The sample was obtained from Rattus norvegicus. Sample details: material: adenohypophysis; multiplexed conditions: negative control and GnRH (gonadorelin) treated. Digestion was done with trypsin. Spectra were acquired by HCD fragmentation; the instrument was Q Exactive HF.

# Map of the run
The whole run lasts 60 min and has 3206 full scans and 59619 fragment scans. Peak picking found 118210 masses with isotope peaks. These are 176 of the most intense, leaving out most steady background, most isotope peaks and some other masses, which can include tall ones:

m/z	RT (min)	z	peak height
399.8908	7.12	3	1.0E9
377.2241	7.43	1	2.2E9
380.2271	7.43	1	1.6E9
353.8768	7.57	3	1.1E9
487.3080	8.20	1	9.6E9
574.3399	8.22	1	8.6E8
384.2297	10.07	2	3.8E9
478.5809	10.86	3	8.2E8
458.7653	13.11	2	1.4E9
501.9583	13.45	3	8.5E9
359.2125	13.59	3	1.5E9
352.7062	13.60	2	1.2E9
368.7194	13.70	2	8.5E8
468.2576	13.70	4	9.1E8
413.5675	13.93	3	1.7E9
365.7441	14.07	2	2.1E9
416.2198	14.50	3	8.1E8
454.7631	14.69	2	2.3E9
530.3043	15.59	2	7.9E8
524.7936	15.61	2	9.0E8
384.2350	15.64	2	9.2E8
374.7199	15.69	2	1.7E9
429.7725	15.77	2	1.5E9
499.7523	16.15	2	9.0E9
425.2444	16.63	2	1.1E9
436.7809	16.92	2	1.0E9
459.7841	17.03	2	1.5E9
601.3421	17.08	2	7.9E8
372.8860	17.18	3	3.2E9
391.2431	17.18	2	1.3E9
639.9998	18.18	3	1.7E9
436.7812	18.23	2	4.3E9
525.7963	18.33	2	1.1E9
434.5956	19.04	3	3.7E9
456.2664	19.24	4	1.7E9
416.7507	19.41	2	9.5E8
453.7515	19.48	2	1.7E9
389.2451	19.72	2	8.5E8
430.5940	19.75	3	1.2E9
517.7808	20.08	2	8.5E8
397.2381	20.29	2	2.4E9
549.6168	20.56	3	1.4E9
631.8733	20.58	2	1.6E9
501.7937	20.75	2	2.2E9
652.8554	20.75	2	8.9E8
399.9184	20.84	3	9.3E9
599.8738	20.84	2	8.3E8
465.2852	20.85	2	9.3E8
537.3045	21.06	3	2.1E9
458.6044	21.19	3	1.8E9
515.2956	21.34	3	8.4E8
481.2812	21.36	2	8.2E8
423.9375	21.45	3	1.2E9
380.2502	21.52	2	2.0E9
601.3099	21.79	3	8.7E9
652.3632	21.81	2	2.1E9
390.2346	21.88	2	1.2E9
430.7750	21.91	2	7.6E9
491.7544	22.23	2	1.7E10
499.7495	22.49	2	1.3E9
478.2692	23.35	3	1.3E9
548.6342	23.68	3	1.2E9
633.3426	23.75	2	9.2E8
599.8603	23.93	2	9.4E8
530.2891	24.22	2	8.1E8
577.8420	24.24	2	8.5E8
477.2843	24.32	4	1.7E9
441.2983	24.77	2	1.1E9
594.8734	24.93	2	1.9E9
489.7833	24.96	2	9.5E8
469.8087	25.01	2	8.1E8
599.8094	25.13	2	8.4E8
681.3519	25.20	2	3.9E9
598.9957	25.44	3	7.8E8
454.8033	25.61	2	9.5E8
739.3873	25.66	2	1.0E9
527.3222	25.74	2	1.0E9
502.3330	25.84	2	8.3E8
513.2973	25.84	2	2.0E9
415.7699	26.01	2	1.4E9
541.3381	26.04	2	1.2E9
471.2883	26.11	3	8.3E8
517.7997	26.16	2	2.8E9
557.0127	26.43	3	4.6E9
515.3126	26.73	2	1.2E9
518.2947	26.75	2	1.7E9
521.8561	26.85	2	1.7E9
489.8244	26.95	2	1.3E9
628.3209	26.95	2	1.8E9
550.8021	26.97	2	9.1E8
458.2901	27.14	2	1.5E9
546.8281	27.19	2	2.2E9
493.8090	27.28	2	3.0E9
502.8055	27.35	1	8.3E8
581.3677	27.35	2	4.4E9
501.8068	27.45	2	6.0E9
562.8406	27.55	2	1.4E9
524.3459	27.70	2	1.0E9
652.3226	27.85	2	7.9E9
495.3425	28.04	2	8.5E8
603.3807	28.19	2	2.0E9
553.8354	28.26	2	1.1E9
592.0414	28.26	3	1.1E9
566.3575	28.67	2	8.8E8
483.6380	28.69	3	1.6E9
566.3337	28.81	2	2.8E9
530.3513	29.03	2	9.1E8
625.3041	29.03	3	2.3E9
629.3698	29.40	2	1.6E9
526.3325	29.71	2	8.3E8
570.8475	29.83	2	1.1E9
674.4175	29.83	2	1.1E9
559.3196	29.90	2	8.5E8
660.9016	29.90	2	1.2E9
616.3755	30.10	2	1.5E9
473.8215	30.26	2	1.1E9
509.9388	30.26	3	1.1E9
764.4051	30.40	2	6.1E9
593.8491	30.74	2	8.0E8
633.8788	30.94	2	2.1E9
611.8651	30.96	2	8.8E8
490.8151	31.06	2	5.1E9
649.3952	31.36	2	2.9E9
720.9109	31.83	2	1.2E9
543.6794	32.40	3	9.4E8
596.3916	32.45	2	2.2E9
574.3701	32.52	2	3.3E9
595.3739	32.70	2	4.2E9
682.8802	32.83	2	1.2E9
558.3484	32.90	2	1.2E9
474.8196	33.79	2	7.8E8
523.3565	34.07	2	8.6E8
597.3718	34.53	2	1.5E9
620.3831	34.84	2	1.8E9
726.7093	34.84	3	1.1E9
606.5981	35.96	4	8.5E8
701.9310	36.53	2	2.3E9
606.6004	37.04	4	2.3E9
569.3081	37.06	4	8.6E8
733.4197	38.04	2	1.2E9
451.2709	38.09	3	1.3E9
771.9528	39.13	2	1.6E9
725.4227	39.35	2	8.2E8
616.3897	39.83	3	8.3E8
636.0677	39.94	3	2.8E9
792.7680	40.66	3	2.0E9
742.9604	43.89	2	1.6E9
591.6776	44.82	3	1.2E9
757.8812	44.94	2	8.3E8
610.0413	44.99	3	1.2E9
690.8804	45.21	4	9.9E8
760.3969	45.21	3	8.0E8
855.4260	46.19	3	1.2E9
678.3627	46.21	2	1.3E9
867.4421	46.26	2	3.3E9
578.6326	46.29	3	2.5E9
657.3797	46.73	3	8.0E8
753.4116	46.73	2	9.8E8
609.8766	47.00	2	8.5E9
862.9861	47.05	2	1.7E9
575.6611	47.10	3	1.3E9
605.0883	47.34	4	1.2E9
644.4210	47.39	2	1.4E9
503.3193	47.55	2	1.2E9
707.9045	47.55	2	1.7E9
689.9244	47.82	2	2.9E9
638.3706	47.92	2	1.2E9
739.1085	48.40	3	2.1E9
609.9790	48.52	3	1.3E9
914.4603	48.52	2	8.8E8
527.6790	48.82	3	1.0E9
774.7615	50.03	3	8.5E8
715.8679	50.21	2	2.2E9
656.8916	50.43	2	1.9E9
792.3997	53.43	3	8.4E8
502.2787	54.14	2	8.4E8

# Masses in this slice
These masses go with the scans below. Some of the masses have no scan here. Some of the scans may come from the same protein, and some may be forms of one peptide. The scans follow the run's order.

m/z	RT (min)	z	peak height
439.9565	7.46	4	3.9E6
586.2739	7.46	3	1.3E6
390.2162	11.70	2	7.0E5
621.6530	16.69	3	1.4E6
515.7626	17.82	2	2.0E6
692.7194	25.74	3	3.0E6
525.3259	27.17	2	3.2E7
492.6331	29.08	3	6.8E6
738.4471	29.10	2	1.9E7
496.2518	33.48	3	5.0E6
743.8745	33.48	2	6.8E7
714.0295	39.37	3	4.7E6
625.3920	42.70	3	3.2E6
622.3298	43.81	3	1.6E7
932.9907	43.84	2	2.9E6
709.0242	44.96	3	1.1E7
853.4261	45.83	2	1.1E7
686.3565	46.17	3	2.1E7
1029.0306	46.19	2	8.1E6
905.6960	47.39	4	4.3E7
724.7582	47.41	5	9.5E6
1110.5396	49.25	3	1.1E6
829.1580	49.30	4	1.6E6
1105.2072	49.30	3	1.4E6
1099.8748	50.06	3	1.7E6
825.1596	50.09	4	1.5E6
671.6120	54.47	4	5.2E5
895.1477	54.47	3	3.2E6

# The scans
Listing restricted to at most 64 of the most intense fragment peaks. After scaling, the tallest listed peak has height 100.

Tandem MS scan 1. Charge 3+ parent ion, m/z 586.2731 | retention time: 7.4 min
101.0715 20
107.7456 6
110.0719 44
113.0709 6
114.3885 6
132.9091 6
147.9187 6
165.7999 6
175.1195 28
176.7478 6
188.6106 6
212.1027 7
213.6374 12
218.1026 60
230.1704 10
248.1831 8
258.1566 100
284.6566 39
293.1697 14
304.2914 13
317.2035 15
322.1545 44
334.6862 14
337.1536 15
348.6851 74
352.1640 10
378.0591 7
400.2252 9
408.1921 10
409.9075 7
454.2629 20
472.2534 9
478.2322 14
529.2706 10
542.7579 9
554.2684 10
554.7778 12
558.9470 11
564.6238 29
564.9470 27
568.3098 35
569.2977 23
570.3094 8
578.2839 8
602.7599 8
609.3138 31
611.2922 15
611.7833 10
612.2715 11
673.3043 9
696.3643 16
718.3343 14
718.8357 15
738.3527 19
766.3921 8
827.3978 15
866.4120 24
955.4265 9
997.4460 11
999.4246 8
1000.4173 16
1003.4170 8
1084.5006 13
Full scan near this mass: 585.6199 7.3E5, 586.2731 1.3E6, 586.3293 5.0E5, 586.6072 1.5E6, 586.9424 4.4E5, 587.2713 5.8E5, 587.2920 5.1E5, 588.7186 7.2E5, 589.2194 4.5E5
Proposed peptide: (tmt)-SHNQMQEHVDM(ox)R
ID confidence: 99%
Matched peaks: 101.0715 [Imm-Q], 110.0719 [Imm-H], 175.1195 [y1], 230.1704 [intact tag], 258.1566 [y2-CH4SO], 284.6566 [b3++], 317.2035 [b1], 322.1545 [y2], 337.1536 [y5++], 348.6851 [b4++], 352.1640 [internal HVD], 454.2629 [b2], 472.2534 [y4-CH4SO], 478.2322 [b6++], 542.7579 [b7++], 568.3098 [b3], 609.3138 [y5-CH4SO], 611.2922 [b8++], 673.3043 [y5], 696.3643 [b4], 718.3343 [b10++], 718.8357 [b10++ isotope], 738.3527 [y6-CH4SO], 827.3978 [b5], 866.4120 [y7-CH4SO], 1084.5006 [b7]

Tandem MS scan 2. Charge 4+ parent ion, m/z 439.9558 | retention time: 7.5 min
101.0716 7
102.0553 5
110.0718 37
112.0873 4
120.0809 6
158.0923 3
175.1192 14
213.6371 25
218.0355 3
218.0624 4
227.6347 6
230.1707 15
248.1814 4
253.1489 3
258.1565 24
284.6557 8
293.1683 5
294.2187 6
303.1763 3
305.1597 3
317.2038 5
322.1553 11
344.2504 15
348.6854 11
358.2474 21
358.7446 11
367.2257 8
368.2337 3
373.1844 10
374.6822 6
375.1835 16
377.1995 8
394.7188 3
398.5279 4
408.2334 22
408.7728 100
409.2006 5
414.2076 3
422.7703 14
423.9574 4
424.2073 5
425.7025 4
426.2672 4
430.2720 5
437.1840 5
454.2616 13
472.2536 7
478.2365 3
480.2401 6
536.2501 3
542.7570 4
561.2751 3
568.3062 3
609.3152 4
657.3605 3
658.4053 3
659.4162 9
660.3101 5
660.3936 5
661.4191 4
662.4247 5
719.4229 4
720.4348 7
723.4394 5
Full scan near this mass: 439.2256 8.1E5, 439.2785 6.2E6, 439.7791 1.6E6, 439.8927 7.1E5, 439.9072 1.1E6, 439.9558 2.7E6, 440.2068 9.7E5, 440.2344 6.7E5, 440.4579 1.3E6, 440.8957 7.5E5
Same neutral mass as scan 1, in a different charge state and at about the same time. The peaks in common include scan 1's b2, b3, b3++, b4++, b6++, b7++, y1 and y2.
Proposed peptide: (tmt)-SHNQMQEHVDM(ox)R
ID confidence: 99%
Matched peaks: 101.0716 [Imm-Q], 102.0553 [Imm-E], 110.0718 [Imm-H], 112.0873 [Imm-R-NH3], 158.0923 [y1-NH3], 175.1192 [y1], 227.6347 [b2++], 230.1707 [intact tag], 258.1565 [y2-CH4SO], 284.6557 [b3++], 317.2038 [b1], 322.1553 [y2], 348.6854 [b4++], 373.1844 [y3-CH4SO], 414.2076 [b5++], 423.9574 [p-CH4SO++++], 424.2073 [p-CH4SO++++ isotope], 426.2672 [a2], 437.1840 [y3], 454.2616 [b2], 472.2536 [y4-CH4SO], 478.2365 [b6++], 536.2501 [y4], 542.7570 [b7++], 568.3062 [b3], 609.3152 [y5-CH4SO]

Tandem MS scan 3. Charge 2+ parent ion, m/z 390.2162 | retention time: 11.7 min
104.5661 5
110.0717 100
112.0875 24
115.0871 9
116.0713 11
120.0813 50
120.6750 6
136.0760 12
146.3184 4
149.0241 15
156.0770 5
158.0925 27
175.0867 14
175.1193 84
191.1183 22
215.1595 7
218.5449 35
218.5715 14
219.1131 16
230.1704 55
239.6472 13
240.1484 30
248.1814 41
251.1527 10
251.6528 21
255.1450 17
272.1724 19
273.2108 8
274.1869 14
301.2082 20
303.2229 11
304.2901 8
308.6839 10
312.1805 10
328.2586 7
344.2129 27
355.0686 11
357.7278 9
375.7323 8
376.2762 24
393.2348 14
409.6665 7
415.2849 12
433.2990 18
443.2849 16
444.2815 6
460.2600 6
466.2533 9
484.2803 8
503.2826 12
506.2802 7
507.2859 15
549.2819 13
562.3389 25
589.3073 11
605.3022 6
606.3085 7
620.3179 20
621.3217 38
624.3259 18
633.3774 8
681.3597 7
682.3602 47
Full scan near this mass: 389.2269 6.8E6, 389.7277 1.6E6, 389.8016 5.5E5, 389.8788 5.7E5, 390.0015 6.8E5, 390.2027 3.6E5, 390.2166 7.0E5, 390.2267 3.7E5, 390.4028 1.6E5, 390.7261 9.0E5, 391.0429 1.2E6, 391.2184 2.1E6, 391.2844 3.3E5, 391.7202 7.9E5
Proposed peptide: unidentified

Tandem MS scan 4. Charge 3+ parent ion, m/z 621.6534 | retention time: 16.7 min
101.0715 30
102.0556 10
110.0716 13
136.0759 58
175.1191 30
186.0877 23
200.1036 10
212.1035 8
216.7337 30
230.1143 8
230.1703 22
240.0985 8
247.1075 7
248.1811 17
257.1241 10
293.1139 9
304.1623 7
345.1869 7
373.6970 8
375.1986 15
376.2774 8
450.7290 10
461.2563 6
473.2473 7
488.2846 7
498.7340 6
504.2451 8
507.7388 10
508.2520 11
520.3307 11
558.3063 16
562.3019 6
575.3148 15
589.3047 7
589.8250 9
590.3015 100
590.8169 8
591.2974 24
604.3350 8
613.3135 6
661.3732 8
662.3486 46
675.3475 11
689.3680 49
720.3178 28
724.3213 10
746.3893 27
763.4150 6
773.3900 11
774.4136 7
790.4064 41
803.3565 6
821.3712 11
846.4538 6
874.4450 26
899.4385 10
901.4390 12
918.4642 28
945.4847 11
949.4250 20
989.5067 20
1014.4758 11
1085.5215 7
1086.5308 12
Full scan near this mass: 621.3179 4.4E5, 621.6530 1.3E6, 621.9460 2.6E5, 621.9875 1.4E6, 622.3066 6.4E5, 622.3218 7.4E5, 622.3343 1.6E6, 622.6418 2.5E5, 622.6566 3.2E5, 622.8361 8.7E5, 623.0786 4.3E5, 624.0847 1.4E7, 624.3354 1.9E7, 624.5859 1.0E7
Proposed peptide: (tmt)-SGSEVGQAQQSSIAER
ID confidence: 99%
Matched peaks: 101.0715 [Imm-Q], 102.0556 [Imm-E], 175.1191 [y1], 186.0877 [internal GQ], 200.1036 [internal QA], 230.1703 [intact tag], 257.1241 [internal QQ], 304.1623 [y2], 375.1986 [y3], 450.7290 [y8-H2O++], 461.2563 [b3], 488.2846 [y4], 562.3019 [a4], 575.3148 [y5], 590.3015 [b4], 661.3732 [a5], 662.3486 [y6], 689.3680 [b5], 746.3893 [b6], 790.4064 [y7], 846.4538 [a7], 874.4450 [b7], 901.4390 [y8-NH3], 918.4642 [y8], 945.4847 [b8], 989.5067 [y9]

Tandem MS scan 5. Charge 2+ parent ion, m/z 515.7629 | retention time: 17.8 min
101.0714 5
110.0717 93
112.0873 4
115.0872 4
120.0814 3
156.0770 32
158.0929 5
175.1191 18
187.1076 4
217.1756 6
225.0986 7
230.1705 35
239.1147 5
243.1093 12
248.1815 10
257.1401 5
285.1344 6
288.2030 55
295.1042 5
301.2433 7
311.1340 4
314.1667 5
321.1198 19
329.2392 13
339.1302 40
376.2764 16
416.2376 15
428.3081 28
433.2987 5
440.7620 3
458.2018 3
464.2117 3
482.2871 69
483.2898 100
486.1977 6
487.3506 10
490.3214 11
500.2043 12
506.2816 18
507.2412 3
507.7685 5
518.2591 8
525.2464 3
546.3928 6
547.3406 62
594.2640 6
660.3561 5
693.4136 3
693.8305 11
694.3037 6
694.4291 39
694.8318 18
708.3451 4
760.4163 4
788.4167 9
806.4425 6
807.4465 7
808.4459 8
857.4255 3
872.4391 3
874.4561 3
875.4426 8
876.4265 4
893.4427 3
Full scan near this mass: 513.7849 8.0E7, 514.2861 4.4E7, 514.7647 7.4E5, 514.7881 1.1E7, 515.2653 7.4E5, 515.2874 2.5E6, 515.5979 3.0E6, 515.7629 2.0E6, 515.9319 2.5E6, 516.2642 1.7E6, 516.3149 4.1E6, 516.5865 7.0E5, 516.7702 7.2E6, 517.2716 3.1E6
Proposed peptide: unassigned

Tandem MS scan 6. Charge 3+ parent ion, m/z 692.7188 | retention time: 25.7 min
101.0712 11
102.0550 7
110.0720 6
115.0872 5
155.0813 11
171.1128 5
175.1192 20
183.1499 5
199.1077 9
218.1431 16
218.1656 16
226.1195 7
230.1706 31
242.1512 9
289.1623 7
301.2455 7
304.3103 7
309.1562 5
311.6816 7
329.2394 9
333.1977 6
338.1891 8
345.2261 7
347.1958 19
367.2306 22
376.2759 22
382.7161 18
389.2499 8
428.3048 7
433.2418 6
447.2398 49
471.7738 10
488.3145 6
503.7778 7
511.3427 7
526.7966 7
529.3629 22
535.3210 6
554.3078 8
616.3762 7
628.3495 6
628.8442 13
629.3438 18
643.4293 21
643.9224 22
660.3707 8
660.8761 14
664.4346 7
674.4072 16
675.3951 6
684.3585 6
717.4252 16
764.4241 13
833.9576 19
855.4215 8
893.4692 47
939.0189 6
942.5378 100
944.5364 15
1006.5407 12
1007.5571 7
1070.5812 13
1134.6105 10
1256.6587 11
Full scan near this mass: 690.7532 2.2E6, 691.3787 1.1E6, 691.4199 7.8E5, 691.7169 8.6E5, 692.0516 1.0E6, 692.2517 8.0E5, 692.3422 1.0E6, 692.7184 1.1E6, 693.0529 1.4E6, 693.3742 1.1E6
Proposed peptide: (tmt)-HPASAAEIQPQTQVTLR
ID confidence: 99%
Matched peaks: 101.0712 [Imm-Q], 102.0550 [Imm-E], 110.0720 [Imm-H], 175.1192 [y1], 226.1195 [internal QP], 230.1706 [intact tag], 242.1512 [internal IQ], 311.6816 [b4++], 338.1891 [b5-H2O++], 347.1958 [b5++], 367.2306 [b1], 382.7161 [b6++], 389.2499 [y3], 447.2398 [b7++], 471.7738 [y8++], 488.3145 [y4], 503.7778 [b8++], 526.7966 [y9-H2O++], 535.3210 [b3], 616.3762 [y5], 717.4252 [y6], 764.4241 [b6], 893.4692 [b7], 942.5378 [y8], 1006.5407 [b8], 1070.5812 [y9], 1134.6105 [b9]

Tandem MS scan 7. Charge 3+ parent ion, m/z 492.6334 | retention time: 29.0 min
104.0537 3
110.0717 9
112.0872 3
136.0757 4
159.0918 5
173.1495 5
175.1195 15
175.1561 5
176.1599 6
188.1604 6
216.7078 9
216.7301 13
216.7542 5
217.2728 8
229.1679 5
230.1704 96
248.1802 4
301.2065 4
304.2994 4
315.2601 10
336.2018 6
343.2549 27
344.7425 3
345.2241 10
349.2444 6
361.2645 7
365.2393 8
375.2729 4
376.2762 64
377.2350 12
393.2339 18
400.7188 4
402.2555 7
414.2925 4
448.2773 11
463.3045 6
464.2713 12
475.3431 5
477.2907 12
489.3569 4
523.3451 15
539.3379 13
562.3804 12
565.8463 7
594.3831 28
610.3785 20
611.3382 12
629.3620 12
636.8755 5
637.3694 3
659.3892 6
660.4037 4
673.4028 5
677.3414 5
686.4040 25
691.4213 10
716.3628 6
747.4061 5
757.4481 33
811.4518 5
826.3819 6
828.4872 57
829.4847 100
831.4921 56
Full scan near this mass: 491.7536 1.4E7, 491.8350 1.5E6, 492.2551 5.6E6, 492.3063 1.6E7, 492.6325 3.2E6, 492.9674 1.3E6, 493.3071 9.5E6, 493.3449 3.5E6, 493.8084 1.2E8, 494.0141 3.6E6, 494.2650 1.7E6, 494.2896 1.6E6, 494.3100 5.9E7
Proposed peptide: (tmt)-AISQGVESVK(tmt)
ID confidence: 99%
Matched peaks: 230.1704 [intact tag], 301.2065 [b1], 376.2762 [y1], 414.2925 [b2], 475.3431 [y2], 562.3804 [y3], 673.4028 [y4-H2O], 686.4040 [b5], 691.4213 [y4]

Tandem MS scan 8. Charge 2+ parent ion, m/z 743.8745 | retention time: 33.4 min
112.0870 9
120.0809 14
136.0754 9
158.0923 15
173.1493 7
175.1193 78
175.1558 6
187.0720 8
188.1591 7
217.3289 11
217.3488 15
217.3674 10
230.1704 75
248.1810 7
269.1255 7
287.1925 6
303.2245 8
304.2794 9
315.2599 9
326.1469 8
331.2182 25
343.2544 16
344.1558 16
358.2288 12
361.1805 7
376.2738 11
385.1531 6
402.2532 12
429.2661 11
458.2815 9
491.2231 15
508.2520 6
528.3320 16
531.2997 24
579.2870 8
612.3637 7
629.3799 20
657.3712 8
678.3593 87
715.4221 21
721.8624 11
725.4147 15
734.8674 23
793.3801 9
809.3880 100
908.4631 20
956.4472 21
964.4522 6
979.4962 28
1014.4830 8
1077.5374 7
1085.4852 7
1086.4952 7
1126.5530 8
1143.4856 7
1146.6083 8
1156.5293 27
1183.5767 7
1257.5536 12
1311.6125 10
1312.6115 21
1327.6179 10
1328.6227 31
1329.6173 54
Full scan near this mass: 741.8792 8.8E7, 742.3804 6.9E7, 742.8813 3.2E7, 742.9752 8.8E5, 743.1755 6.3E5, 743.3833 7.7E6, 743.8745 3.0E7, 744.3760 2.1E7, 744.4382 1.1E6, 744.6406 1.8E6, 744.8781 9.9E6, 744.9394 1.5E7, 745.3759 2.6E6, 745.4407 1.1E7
Proposed peptide: (tmt)-TAEYDVAFGER
ID confidence: 99%
Matched peaks: 112.0870 [Imm-R-NH3], 120.0809 [Imm-F], 136.0754 [Imm-Y], 158.0923 [y1-NH3], 175.1193 [y1], 187.0720 [internal GE], 230.1704 [intact tag], 303.2245 [a1], 331.2182 [b1], 344.1558 [y3-NH3], 361.1805 [y3], 402.2532 [b2], 491.2231 [y4-NH3], 508.2520 [y4], 531.2997 [b3], 579.2870 [y5], 678.3593 [y6], 734.8674 [p-H2O++], 793.3801 [y7], 809.3880 [b5], 908.4631 [b6], 956.4472 [y8], 979.4962 [b7], 1085.4852 [y9], 1086.4952 [y9 isotope], 1126.5530 [b8], 1156.5293 [y10], 1183.5767 [b9], 1312.6115 [b10]

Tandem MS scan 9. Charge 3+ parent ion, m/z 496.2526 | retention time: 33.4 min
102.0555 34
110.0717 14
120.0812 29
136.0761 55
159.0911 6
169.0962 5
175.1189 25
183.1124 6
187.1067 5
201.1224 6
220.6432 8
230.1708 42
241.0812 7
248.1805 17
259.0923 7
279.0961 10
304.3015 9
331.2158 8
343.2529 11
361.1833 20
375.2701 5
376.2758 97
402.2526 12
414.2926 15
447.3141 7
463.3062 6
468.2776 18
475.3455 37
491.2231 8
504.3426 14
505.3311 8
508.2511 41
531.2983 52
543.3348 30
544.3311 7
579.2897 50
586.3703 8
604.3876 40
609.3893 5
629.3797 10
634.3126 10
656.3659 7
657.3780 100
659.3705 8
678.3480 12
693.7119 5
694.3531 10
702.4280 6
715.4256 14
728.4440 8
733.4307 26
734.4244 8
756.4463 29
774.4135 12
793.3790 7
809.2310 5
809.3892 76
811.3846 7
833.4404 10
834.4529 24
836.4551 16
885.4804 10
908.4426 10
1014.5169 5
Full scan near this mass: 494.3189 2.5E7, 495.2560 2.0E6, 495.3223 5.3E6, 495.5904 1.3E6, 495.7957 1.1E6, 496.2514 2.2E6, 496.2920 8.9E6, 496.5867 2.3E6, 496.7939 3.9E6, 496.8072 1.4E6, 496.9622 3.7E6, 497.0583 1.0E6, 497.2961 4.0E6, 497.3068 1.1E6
The same neutral mass as scan 8, at another charge and at about the same time. The peaks in common include scan 8's b5, b6, y1, y3, y4, y5, y6 and y7.
Proposed peptide: (tmt)-TAEYDVAFGER
ID confidence: 99%
Matched peaks: 102.0555 [Imm-E], 120.0812 [Imm-F], 136.0761 [Imm-Y], 175.1189 [y1], 230.1708 [intact tag], 331.2158 [b1], 361.1833 [y3], 402.2526 [b2], 491.2231 [y4-NH3], 508.2511 [y4], 531.2983 [b3], 579.2897 [y5], 678.3480 [y6], 694.3531 [b4], 793.3790 [y7], 809.3892 [b5], 908.4426 [b6]

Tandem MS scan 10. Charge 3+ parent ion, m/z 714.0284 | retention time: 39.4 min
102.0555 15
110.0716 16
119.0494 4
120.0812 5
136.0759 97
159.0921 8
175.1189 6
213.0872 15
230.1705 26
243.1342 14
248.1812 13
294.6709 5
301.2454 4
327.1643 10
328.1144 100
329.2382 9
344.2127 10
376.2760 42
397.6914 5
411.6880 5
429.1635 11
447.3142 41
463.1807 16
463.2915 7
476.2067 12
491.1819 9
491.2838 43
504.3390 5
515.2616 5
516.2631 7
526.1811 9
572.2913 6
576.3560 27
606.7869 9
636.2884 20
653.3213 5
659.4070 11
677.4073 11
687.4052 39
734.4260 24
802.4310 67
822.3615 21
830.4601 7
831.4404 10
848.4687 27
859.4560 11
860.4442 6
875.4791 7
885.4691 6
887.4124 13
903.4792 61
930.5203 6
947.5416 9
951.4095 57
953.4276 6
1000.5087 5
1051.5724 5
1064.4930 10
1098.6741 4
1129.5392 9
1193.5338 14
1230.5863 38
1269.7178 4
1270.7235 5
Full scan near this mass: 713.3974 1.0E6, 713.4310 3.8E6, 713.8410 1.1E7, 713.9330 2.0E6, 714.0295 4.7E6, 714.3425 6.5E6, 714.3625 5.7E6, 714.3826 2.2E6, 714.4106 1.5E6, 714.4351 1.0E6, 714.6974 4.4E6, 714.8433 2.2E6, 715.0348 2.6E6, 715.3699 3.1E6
Proposed peptide: (tmt)-M(ox)SGDWELEVNGTEAK(tmt)
ID confidence: 99%
Matched peaks: 102.0555 [Imm-E], 159.0921 [Imm-W], 230.1705 [intact tag], 376.2760 [y1], 447.3142 [y2], 572.2913 [b4-CH4SO], 576.3560 [y3], 636.2884 [b4], 677.4073 [y4], 734.4260 [y5], 822.3615 [b5], 830.4601 [y6-H2O], 831.4404 [y6-NH3], 848.4687 [y6], 887.4124 [b6-CH4SO], 947.5416 [y7], 951.4095 [b6], 1064.4930 [b7], 1129.5392 [b8-CH4SO], 1193.5338 [b8]

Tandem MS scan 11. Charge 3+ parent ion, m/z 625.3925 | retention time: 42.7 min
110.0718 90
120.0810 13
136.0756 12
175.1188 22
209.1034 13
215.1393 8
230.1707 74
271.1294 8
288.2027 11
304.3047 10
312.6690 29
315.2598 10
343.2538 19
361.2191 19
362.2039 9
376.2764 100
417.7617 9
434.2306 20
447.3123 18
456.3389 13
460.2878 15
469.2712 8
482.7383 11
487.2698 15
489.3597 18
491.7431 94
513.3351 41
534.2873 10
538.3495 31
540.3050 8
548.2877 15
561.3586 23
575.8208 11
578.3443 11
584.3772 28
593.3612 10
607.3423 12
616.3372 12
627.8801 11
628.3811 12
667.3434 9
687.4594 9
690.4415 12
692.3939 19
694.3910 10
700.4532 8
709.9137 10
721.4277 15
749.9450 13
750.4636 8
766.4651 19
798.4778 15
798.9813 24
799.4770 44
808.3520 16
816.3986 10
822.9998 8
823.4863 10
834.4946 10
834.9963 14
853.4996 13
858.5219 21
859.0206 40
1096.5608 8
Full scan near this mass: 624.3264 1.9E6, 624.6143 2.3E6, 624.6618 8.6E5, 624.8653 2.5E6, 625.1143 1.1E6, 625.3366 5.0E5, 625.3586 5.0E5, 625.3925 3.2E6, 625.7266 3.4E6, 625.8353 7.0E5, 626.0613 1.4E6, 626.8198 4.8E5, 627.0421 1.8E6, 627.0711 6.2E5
Proposed peptide: (tmt)-LLVEDLNK(tmt)DK(tmt)
ID confidence: 90%
Matched peaks: 230.1707 [intact tag], 315.2598 [a1], 343.2538 [b1], 376.2764 [y1], 456.3389 [b2], 538.3495 [y5++], 709.9137 [y8++], 749.9450 [b9++], 766.4651 [y9++], 799.4770 [b5]

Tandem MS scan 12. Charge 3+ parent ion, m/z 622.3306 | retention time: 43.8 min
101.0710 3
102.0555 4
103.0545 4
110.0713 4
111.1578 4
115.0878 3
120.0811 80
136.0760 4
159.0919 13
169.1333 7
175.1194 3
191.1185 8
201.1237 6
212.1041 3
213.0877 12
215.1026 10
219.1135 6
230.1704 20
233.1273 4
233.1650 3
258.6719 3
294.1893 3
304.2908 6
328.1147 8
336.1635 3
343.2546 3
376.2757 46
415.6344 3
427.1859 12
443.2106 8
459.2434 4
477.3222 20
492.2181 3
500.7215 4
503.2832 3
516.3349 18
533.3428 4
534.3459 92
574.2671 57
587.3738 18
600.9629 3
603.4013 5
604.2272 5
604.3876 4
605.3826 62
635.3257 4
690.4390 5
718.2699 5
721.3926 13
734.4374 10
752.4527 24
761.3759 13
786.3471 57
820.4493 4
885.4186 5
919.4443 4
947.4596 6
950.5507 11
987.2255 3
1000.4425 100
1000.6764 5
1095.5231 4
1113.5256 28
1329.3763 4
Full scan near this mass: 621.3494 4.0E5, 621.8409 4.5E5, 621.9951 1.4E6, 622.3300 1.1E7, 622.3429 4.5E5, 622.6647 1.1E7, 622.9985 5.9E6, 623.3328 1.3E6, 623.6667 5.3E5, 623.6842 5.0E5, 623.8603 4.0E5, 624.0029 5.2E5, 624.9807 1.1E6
Proposed peptide: (tmt)-DNDPDVDLFAGTK(tmt)
ID confidence: 99%
Matched peaks: 120.0811 [Imm-F], 191.1185 [internal FA-CO], 213.0877 [internal DP], 215.1026 [internal DV], 219.1135 [internal FA], 230.1704 [intact tag], 258.6719 [y3-H2O++], 294.1893 [y4-H2O++], 328.1147 [internal DPD], 376.2757 [y1], 427.1859 [internal DPDV], 443.2106 [internal DVDL], 459.2434 [b2], 477.3222 [y2], 516.3349 [y3-H2O], 534.3459 [y3], 574.2671 [b3], 587.3738 [y4-H2O], 605.3826 [y4], 734.4374 [y5-H2O], 752.4527 [y5], 786.3471 [b5], 885.4186 [b6], 1000.4425 [b7], 1095.5231 [b8-H2O], 1113.5256 [b8]

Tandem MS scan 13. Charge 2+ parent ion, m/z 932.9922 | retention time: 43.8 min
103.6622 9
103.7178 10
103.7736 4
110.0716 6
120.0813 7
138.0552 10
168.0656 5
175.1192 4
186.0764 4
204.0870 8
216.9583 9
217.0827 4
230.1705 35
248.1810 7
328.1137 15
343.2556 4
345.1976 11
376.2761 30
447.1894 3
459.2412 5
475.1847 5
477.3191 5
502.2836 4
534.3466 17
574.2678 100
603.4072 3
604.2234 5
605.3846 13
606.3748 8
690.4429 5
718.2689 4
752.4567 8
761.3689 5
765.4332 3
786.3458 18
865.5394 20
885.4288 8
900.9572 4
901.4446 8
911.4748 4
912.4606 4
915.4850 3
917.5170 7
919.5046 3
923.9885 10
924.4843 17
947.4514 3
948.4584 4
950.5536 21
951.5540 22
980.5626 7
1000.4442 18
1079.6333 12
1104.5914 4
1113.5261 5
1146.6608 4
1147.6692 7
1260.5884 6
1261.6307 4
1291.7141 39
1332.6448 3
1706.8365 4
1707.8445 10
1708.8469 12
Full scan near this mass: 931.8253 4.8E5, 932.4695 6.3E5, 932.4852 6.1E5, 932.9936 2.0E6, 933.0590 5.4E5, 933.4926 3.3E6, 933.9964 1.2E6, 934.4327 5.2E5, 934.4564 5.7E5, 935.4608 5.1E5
Same neutral mass as scan 12, in a different charge state and at about the same time. Recurring here: that scan's b5, b7, b8, y1, y2, y3, y4 and y5.
Proposed peptide: (tmt)-DNDPDVDLFAGTK(tmt)
ID confidence: 99%
Matched peaks: 120.0813 [Imm-F], 230.1705 [intact tag], 328.1137 [internal DPD], 345.1976 [b1], 376.2761 [y1], 459.2412 [b2], 477.3191 [y2], 534.3466 [y3], 574.2678 [b3], 605.3846 [y4], 752.4567 [y5], 786.3458 [b5], 865.5394 [y6], 923.9885 [p-H2O++], 924.4843 [p-NH3++], 980.5626 [y7], 1000.4442 [b7], 1079.6333 [y8], 1113.5261 [b8], 1260.5884 [b9], 1291.7141 [y10]

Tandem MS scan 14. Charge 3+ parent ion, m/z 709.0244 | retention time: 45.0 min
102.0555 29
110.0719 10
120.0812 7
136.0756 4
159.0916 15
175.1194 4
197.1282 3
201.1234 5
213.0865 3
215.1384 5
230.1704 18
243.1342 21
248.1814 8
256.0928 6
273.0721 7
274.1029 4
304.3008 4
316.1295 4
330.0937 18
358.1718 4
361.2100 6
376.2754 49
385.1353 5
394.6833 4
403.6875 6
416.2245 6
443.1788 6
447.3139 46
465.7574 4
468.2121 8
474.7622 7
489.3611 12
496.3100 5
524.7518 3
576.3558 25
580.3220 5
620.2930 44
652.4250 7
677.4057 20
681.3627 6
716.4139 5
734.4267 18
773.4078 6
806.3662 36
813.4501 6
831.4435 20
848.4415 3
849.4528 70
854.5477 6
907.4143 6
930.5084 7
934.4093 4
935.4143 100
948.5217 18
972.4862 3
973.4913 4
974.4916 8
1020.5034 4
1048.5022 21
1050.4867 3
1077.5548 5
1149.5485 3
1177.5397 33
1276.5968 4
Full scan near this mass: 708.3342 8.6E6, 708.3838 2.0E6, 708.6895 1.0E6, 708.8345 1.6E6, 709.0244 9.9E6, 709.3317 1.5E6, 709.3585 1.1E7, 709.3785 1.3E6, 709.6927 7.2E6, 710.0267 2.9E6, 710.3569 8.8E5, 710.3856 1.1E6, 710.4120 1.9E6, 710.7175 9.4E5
Relative to scan 10, this peptide measures about 15.01 Da lighter. The peaks in common include scan 10's y1, y2, y3, y4 and y5.
Proposed peptide: (tmt)-MSGDWELEVN(deam)GTEAK(tmt)
ID confidence: 99%
Matched peaks: 102.0555 [Imm-E], 159.0916 [Imm-W], 215.1384 [internal EL-CO], 230.1704 [intact tag], 243.1342 [internal EL], 256.0928 [internal N(deam)GT-H2O], 274.1029 [internal N(deam)GT], 316.1295 [internal WE], 361.2100 [b1], 376.2754 [y1], 416.2245 [y6-H2O++], 447.3139 [y2], 465.7574 [y7-H2O++], 474.7622 [y7++], 576.3558 [y3], 620.2930 [b4], 677.4057 [y4], 716.4139 [y5-H2O], 734.4267 [y5], 806.3662 [b5], 831.4435 [y6-H2O], 849.4528 [y6], 907.4143 [a6], 930.5084 [y7-H2O], 935.4143 [b6], 948.5217 [y7], 1020.5034 [a7], 1048.5022 [b7], 1077.5548 [y8], 1149.5485 [a8], 1177.5397 [b8], 1276.5968 [b9]

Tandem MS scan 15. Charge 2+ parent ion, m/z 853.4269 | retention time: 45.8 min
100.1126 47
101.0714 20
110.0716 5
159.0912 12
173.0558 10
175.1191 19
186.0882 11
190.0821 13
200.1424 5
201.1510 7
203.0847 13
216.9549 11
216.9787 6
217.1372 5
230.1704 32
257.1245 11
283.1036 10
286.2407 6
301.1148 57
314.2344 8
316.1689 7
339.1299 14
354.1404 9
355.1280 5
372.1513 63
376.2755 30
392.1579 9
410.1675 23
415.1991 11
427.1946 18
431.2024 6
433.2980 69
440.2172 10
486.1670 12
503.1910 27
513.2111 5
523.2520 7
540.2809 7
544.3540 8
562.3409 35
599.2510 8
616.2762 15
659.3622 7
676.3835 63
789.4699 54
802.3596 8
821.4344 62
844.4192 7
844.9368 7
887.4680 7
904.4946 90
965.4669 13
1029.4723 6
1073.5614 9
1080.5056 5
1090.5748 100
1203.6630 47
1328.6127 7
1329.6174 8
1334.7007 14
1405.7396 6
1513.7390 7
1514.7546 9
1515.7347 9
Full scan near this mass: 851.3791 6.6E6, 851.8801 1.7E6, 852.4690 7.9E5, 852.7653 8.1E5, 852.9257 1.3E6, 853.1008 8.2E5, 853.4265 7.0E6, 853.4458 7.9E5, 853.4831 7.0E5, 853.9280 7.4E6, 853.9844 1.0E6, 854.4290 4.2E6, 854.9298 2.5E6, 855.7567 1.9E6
Proposed peptide: DGQAMLWDLNEGK(tmt)
ID confidence: 99%
Matched peaks: 101.0714 [Imm-Q], 159.0912 [Imm-W], 173.0558 [b2], 186.0882 [internal GQ], 203.0847 [internal AM], 230.1704 [intact tag], 257.1245 [internal GQA], 283.1036 [b3-H2O], 301.1148 [b3], 316.1689 [internal AML], 354.1404 [b4-H2O], 355.1280 [b4-NH3], 372.1513 [b4], 376.2755 [y1], 415.1991 [internal LWD], 433.2980 [y2], 486.1670 [b5-NH3], 503.1910 [b5], 562.3409 [y3], 599.2510 [b6-NH3], 616.2762 [b6], 659.3622 [y4-NH3], 676.3835 [y4], 789.4699 [y5], 802.3596 [b7], 844.4192 [p-H2O++], 887.4680 [y6-NH3], 904.4946 [y6], 1090.5748 [y7], 1203.6630 [y8], 1334.7007 [y9], 1405.7396 [y10]

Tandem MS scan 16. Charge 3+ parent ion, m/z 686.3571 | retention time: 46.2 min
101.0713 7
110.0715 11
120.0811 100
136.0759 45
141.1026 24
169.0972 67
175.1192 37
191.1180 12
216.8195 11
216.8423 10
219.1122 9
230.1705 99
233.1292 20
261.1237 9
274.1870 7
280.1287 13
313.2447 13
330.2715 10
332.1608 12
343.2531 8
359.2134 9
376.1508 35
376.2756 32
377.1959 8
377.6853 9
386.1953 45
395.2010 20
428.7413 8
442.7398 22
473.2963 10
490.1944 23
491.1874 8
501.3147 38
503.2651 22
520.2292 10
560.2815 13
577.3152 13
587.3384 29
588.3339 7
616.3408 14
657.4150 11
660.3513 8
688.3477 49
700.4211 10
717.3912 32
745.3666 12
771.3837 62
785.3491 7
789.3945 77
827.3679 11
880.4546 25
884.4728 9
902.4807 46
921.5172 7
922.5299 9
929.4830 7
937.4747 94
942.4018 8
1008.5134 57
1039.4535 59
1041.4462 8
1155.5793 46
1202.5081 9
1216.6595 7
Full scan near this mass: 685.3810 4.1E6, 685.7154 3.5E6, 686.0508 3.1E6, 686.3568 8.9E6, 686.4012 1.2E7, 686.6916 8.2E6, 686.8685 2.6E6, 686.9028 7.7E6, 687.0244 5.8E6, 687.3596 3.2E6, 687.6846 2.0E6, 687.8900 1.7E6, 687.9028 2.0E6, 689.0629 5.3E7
Proposed peptide: (tmt)-SADGQTLFAGYTDNLVR
ID confidence: 99%
Matched peaks: 101.0713 [Imm-Q], 120.0811 [Imm-F], 136.0759 [Imm-Y], 175.1192 [y1], 191.1180 [internal FA-CO], 219.1122 [internal FA], 230.1705 [intact tag], 274.1870 [y2], 501.3147 [y4], 503.2651 [b3], 560.2815 [b4], 616.3408 [y5], 660.3513 [a5], 688.3477 [b5], 717.3912 [y6], 771.3837 [b6-H2O], 789.3945 [b6], 880.4546 [y7], 884.4728 [b7-H2O], 902.4807 [b7], 937.4747 [y8], 1008.5134 [y9], 1155.5793 [y10]

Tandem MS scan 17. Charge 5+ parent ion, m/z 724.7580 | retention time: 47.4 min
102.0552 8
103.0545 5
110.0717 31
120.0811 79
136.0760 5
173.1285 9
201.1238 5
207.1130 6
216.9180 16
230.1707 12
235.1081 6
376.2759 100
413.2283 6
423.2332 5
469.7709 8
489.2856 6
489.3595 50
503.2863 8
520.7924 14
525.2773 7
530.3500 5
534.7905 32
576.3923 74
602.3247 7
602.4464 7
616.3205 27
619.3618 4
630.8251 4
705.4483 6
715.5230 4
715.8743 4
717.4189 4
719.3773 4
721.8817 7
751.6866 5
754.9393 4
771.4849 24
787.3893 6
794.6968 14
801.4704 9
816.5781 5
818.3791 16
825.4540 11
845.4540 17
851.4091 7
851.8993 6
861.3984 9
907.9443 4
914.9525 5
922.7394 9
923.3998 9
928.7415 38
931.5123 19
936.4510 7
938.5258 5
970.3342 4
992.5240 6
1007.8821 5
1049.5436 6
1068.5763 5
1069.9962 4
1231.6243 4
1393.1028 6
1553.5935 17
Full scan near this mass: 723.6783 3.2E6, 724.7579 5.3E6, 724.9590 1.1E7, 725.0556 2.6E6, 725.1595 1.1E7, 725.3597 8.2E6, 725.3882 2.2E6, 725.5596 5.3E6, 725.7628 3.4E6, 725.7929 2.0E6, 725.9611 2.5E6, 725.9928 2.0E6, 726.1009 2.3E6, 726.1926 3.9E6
Proposed peptide: (tmt)-TLVLDC(cam)HYPEDEIGHEDEAESDIFSIK(tmt)
ID confidence: 99%
Matched peaks: 102.0552 [Imm-E], 110.0717 [Imm-H], 120.0811 [Imm-F], 136.0760 [Imm-Y], 173.1285 [internal SI-CO], 201.1238 [internal SI], 207.1130 [internal FS-CO], 230.1707 [intact tag], 235.1081 [internal FS], 376.2759 [y1], 489.3595 [y2], 534.7905 [b7++], 576.3923 [y3], 616.3205 [b8++], 705.4483 [y4-H2O], 751.6866 [b17+++], 771.4849 [b5], 794.6968 [b18+++], 818.3791 [b19+++], 851.4091 [b12++], 861.3984 [b20+++], 907.9443 [b13++], 928.7415 [b22+++], 931.5123 [b6], 936.4510 [b14++], 1068.5763 [b7], 1231.6243 [b8]

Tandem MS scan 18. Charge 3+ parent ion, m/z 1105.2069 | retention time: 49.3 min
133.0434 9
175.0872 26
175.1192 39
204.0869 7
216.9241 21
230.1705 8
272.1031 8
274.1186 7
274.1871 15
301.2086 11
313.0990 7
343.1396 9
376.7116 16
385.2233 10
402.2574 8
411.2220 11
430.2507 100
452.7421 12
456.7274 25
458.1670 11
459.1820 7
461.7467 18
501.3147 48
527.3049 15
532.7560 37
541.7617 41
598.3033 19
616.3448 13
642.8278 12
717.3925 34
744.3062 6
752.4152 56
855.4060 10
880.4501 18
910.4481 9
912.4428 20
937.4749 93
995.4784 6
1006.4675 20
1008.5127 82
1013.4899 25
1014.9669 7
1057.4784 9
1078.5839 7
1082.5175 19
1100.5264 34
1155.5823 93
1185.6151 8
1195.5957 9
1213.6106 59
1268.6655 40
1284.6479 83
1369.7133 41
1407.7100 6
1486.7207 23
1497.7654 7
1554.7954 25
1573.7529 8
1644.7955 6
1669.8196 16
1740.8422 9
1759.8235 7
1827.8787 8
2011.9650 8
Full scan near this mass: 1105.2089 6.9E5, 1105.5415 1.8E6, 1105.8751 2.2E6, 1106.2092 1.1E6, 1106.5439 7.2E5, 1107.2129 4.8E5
Against scan 16, the neutral mass is about 1256.55 Da heavier. Shared peaks include scan 16's y2, y4, y5, y6, y7, y8, y9 and y10. Moved by the same mass: scan 16's b3 to 1759.8235 (b14 here).
Proposed peptide: (tmt)-AEPPQC(cam)TSLAW(ox)SADGQTLFAGYTDNLVR
ID confidence: 90%
Matched peaks: 133.0434 [Imm-C(cam)], 175.1192 [y1], 230.1705 [intact tag], 274.1186 [internal AW(ox)], 274.1871 [y2], 301.2086 [b1], 402.2574 [a2], 430.2507 [b2], 501.3147 [y4], 527.3049 [b3], 616.3448 [y5], 717.3925 [y6], 752.4152 [b5], 880.4501 [y7], 912.4428 [b6], 937.4749 [y8], 995.4784 [b7-H2O], 1008.5127 [y9], 1013.4899 [b7], 1082.5175 [b8-H2O], 1100.5264 [b8], 1155.5823 [y10], 1185.6151 [a9], 1195.5957 [b9-H2O], 1213.6106 [b9], 1268.6655 [y11], 1284.6479 [b10], 1369.7133 [y12], 1486.7207 [b11], 1497.7654 [y13], 1554.7954 [y14], 1573.7529 [b12], 1644.7955 [b13], 1669.8196 [y15], 1759.8235 [b14], 1827.8787 [y17], 2011.9650 [y18-H2O]

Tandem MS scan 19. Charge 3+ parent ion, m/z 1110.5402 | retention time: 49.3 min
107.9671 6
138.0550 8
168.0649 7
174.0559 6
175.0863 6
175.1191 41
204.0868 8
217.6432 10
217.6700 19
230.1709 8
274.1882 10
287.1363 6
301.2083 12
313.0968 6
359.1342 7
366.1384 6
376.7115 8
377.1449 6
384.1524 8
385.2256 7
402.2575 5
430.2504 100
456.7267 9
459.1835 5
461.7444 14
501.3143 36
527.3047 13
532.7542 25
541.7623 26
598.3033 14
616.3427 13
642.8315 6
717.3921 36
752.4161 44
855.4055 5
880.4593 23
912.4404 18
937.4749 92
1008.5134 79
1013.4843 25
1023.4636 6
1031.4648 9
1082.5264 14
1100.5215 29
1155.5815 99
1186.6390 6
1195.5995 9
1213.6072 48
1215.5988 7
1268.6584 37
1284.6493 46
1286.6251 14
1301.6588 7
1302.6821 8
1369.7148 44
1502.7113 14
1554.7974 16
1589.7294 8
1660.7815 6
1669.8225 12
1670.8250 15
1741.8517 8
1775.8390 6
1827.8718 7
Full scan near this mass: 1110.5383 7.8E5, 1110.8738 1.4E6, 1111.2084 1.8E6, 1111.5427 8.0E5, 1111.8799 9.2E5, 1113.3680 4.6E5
Against scan 18, this peptide measures about 16.00 Da heavier. The peaks in common include that scan's y8, y9, y10, y11, y12, y14, y15 and y17. Moved by the same mass: that scan's b11 to 1502.7113, b12 to 1589.7294, b13 to 1660.7815, b14 to 1775.8390.
Proposed peptide: (tmt)-AEPPQC(cam)TSLAW(diox)SADGQTLFAGYTDNLVR
ID confidence: 90%
Matched peaks: 175.1191 [y1], 230.1709 [intact tag], 274.1882 [y2], 287.1363 [internal GQT], 301.2083 [b1], 359.1342 [internal AW(diox)S-H2O], 377.1449 [internal AW(diox)S], 402.2575 [a2], 430.2504 [b2], 501.3143 [y4], 527.3047 [b3], 616.3427 [y5], 717.3921 [y6], 752.4161 [b5], 880.4593 [y7], 912.4404 [b6], 937.4749 [y8], 1008.5134 [y9], 1013.4843 [b7], 1082.5264 [b8-H2O], 1100.5215 [b8], 1155.5815 [y10], 1195.5995 [b9-H2O], 1213.6072 [b9], 1268.6584 [y11], 1284.6493 [b10], 1369.7148 [y12], 1502.7113 [b11], 1554.7974 [y14], 1589.7294 [b12], 1660.7815 [b13], 1669.8225 [y15], 1670.8250 [y15 isotope], 1775.8390 [b14], 1827.8718 [y17]

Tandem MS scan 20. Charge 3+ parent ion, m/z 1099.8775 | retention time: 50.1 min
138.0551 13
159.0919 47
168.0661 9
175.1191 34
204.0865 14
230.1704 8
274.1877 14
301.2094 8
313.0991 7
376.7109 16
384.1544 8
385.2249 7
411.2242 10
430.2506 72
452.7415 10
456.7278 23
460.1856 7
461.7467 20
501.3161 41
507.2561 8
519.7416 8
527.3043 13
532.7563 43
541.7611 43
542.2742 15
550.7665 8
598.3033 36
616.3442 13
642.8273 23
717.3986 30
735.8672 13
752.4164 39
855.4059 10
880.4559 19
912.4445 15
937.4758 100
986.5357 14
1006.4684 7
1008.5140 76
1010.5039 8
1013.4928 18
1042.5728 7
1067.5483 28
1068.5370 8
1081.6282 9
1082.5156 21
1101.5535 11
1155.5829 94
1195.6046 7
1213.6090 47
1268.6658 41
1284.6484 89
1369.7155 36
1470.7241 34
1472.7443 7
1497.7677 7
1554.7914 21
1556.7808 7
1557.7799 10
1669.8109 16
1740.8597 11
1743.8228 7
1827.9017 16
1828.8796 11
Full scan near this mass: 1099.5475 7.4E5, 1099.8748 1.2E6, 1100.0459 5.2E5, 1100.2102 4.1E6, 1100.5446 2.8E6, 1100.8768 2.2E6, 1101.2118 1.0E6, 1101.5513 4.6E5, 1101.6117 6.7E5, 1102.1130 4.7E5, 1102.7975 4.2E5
Relative to scan 18, the neutral mass is about 15.99 Da lighter. The peaks in common include that scan's y9, y10, y11, y12, y13, y14, y15 and y17. Moved by the same mass: that scan's b11 to 1470.7241, b14 to 1743.8228.
Proposed peptide: (tmt)-AEPPQC(cam)TSLAWSADGQTLFAGYTDNLVR
ID confidence: 99%
Matched peaks: 159.0919 [Imm-W], 175.1191 [y1], 230.1704 [intact tag], 274.1877 [y2], 301.2094 [b1], 430.2506 [b2], 460.1856 [internal WSAD], 501.3161 [y4], 527.3043 [b3], 616.3442 [y5], 752.4164 [b5], 880.4559 [y7], 912.4445 [b6], 937.4758 [y8], 1008.5140 [y9], 1013.4928 [b7], 1082.5156 [b8-H2O], 1155.5829 [y10], 1195.6046 [b9-H2O], 1213.6090 [b9], 1268.6658 [y11], 1284.6484 [b10], 1369.7155 [y12], 1470.7241 [b11], 1497.7677 [y13], 1554.7914 [y14], 1669.8109 [y15], 1740.8597 [y16], 1743.8228 [b14], 1827.9017 [y17]

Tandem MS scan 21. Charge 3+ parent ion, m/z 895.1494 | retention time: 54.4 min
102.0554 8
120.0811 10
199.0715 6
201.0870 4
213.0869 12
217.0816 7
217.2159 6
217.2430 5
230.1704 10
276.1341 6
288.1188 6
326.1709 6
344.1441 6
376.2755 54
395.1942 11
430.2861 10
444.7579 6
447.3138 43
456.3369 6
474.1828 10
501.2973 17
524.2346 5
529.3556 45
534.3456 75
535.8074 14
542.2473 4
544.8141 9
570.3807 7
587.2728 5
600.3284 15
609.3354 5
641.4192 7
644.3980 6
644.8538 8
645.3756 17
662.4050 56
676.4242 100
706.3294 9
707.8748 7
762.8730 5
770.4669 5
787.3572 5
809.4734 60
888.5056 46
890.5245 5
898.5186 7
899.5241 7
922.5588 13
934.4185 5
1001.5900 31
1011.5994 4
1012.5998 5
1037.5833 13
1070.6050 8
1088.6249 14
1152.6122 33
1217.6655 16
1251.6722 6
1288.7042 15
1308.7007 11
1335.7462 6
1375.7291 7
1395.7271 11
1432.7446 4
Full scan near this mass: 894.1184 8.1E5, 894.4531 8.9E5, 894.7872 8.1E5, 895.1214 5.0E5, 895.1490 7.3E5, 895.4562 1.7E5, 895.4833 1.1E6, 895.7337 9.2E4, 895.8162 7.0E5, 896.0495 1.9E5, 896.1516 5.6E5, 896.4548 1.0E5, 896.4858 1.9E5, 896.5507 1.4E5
Proposed peptide: (tmt)-SLVFPDLSEASGVDDLFQSAK(tmt)
ID confidence: 99%
Matched peaks: 102.0554 [Imm-E], 120.0811 [Imm-F], 199.0715 [internal SE-H2O], 201.0870 [internal EA], 213.0869 [internal PD], 217.0816 [internal SE], 230.1704 [intact tag], 276.1341 [internal FQ], 288.1188 [internal SEA], 326.1709 [internal PDL], 344.1441 [internal DDL], 376.2755 [y1], 430.2861 [b2], 447.3138 [y2], 529.3556 [b3], 534.3456 [y3], 542.2473 [internal PDLSE], 644.3980 [y4-H2O], 645.3756 [y4-NH3], 662.4050 [y4], 676.4242 [b4], 809.4734 [y5], 888.5056 [b6], 922.5588 [y6], 1001.5900 [b7], 1037.5833 [y7], 1070.6050 [b8-H2O], 1088.6249 [b8], 1152.6122 [y8], 1217.6655 [b9], 1251.6722 [y9], 1288.7042 [b10], 1308.7007 [y10], 1375.7291 [b11], 1395.7271 [y11], 1432.7446 [b12]

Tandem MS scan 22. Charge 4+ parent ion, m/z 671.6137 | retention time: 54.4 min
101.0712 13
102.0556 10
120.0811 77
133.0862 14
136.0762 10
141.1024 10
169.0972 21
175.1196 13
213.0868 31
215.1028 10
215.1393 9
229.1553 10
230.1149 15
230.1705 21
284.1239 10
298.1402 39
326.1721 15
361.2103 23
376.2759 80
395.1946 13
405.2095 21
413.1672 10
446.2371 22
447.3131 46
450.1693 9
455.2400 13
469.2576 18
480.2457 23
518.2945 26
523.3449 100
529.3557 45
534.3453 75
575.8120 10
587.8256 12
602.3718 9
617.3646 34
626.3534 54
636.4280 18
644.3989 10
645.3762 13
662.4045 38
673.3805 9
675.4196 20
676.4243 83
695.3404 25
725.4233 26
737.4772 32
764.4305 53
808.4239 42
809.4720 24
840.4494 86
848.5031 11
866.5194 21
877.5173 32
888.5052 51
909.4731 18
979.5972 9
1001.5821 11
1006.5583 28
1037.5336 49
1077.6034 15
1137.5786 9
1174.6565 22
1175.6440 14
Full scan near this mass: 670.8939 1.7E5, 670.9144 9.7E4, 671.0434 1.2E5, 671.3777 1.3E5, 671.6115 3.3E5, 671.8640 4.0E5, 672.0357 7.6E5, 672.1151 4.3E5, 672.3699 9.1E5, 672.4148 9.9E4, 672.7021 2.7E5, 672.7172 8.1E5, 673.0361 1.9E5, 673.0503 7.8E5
Same neutral mass as scan 21, at another charge and at about the same time. Shared peaks include scan 21's b4, b6, b7, y1, y2, y3, y4 and y5.
Proposed peptide: (tmt)-SLVFPDLSEASGVDDLFQSAK(tmt)
ID confidence: 99%
Matched peaks: 101.0712 [Imm-Q], 102.0556 [Imm-E], 120.0811 [Imm-F], 230.1705 [intact tag], 326.1721 [internal PDL], 376.2759 [y1], 447.3131 [y2], 529.3557 [b3], 534.3453 [y3], 644.3989 [y4-H2O], 645.3762 [y4-NH3], 662.4045 [y4], 676.4243 [b4], 809.4720 [y5], 888.5052 [b6], 1001.5821 [b7]

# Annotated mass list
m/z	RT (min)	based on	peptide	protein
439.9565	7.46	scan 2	(tmt)-SHNQMQEHVDM(ox)R	Col6a1
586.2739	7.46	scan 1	(tmt)-SHNQMQEHVDM(ox)R	Col6a1
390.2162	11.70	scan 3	unknown	-
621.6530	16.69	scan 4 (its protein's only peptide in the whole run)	(tmt)-SGSEVGQAQQSSIAER	Ccdc8 (rests on one peptide)
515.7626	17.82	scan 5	unknown	-
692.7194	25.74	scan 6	(tmt)-HPASAAEIQPQTQVTLR	Ptk7
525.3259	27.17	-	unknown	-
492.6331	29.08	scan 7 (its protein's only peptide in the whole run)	(tmt)-AISQGVESVK(tmt)	Timm44 (rests on one peptide)
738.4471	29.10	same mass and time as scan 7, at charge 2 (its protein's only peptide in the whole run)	(tmt)-AISQGVESVK(tmt)	Timm44 (rests on one peptide)
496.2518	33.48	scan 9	(tmt)-TAEYDVAFGER	Col6a1
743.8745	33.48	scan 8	(tmt)-TAEYDVAFGER	Col6a1
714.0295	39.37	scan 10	(tmt)-M(ox)SGDWELEVNGTEAK(tmt)	C1qbp
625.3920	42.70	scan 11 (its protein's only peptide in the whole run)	(tmt)-LLVEDLNK(tmt)DK(tmt)	Slc39a10 (rests on one peptide)
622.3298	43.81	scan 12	(tmt)-DNDPDVDLFAGTK(tmt)	Washc2
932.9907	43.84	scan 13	(tmt)-DNDPDVDLFAGTK(tmt)	Washc2
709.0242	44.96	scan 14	(tmt)-MSGDWELEVN(deam)GTEAK(tmt)	C1qbp
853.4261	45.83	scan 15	DGQAMLWDLNEGK(tmt)	Rack1
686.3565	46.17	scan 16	(tmt)-SADGQTLFAGYTDNLVR	Rack1
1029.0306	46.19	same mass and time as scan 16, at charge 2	(tmt)-SADGQTLFAGYTDNLVR	Rack1
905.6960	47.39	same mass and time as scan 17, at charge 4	(tmt)-TLVLDC(cam)HYPEDEIGHEDEAESDIFSIK(tmt)	C1qbp
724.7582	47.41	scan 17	(tmt)-TLVLDC(cam)HYPEDEIGHEDEAESDIFSIK(tmt)	C1qbp
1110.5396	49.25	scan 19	(tmt)-AEPPQC(cam)TSLAW(diox)SADGQTLFAGYTDNLVR	Rack1
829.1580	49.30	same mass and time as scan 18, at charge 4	(tmt)-AEPPQC(cam)TSLAW(ox)SADGQTLFAGYTDNLVR	Rack1
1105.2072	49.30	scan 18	(tmt)-AEPPQC(cam)TSLAW(ox)SADGQTLFAGYTDNLVR	Rack1
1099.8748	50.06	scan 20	(tmt)-AEPPQC(cam)TSLAWSADGQTLFAGYTDNLVR	Rack1
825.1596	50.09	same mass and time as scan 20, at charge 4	(tmt)-AEPPQC(cam)TSLAWSADGQTLFAGYTDNLVR	Rack1
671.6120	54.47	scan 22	(tmt)-SLVFPDLSEASGVDDLFQSAK(tmt)	Washc2
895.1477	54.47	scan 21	(tmt)-SLVFPDLSEASGVDDLFQSAK(tmt)	Washc2

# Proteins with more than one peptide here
- Scans 1, 2, 8 and 9: 2 peptides of Collagen alpha-1(VI) chain (Col6a1, D3ZUL3). These scans cover residues 674-685 and 997-1007 of its 1034 residues.
- Scans 10, 14 and 17: 2 peptides of Complement component 1 Q subcomponent-binding protein, mitochondrial (C1qbp, O35796). These scans cover residues 103-117 and 178-204 of its 279 residues.
- Scans 12, 13, 21 and 22: 2 peptides of WASH complex subunit 2 (Washc2, Q80X08). These scans cover residues 847-859 and 1155-1175 of its 1328 residues.
- Scans 15, 16, 18, 19 and 20: 3 peptides of Small ribosomal subunit protein RACK1 (Rack1, P63245). These scans cover residues 213-225 and 281-308 of its 317 residues.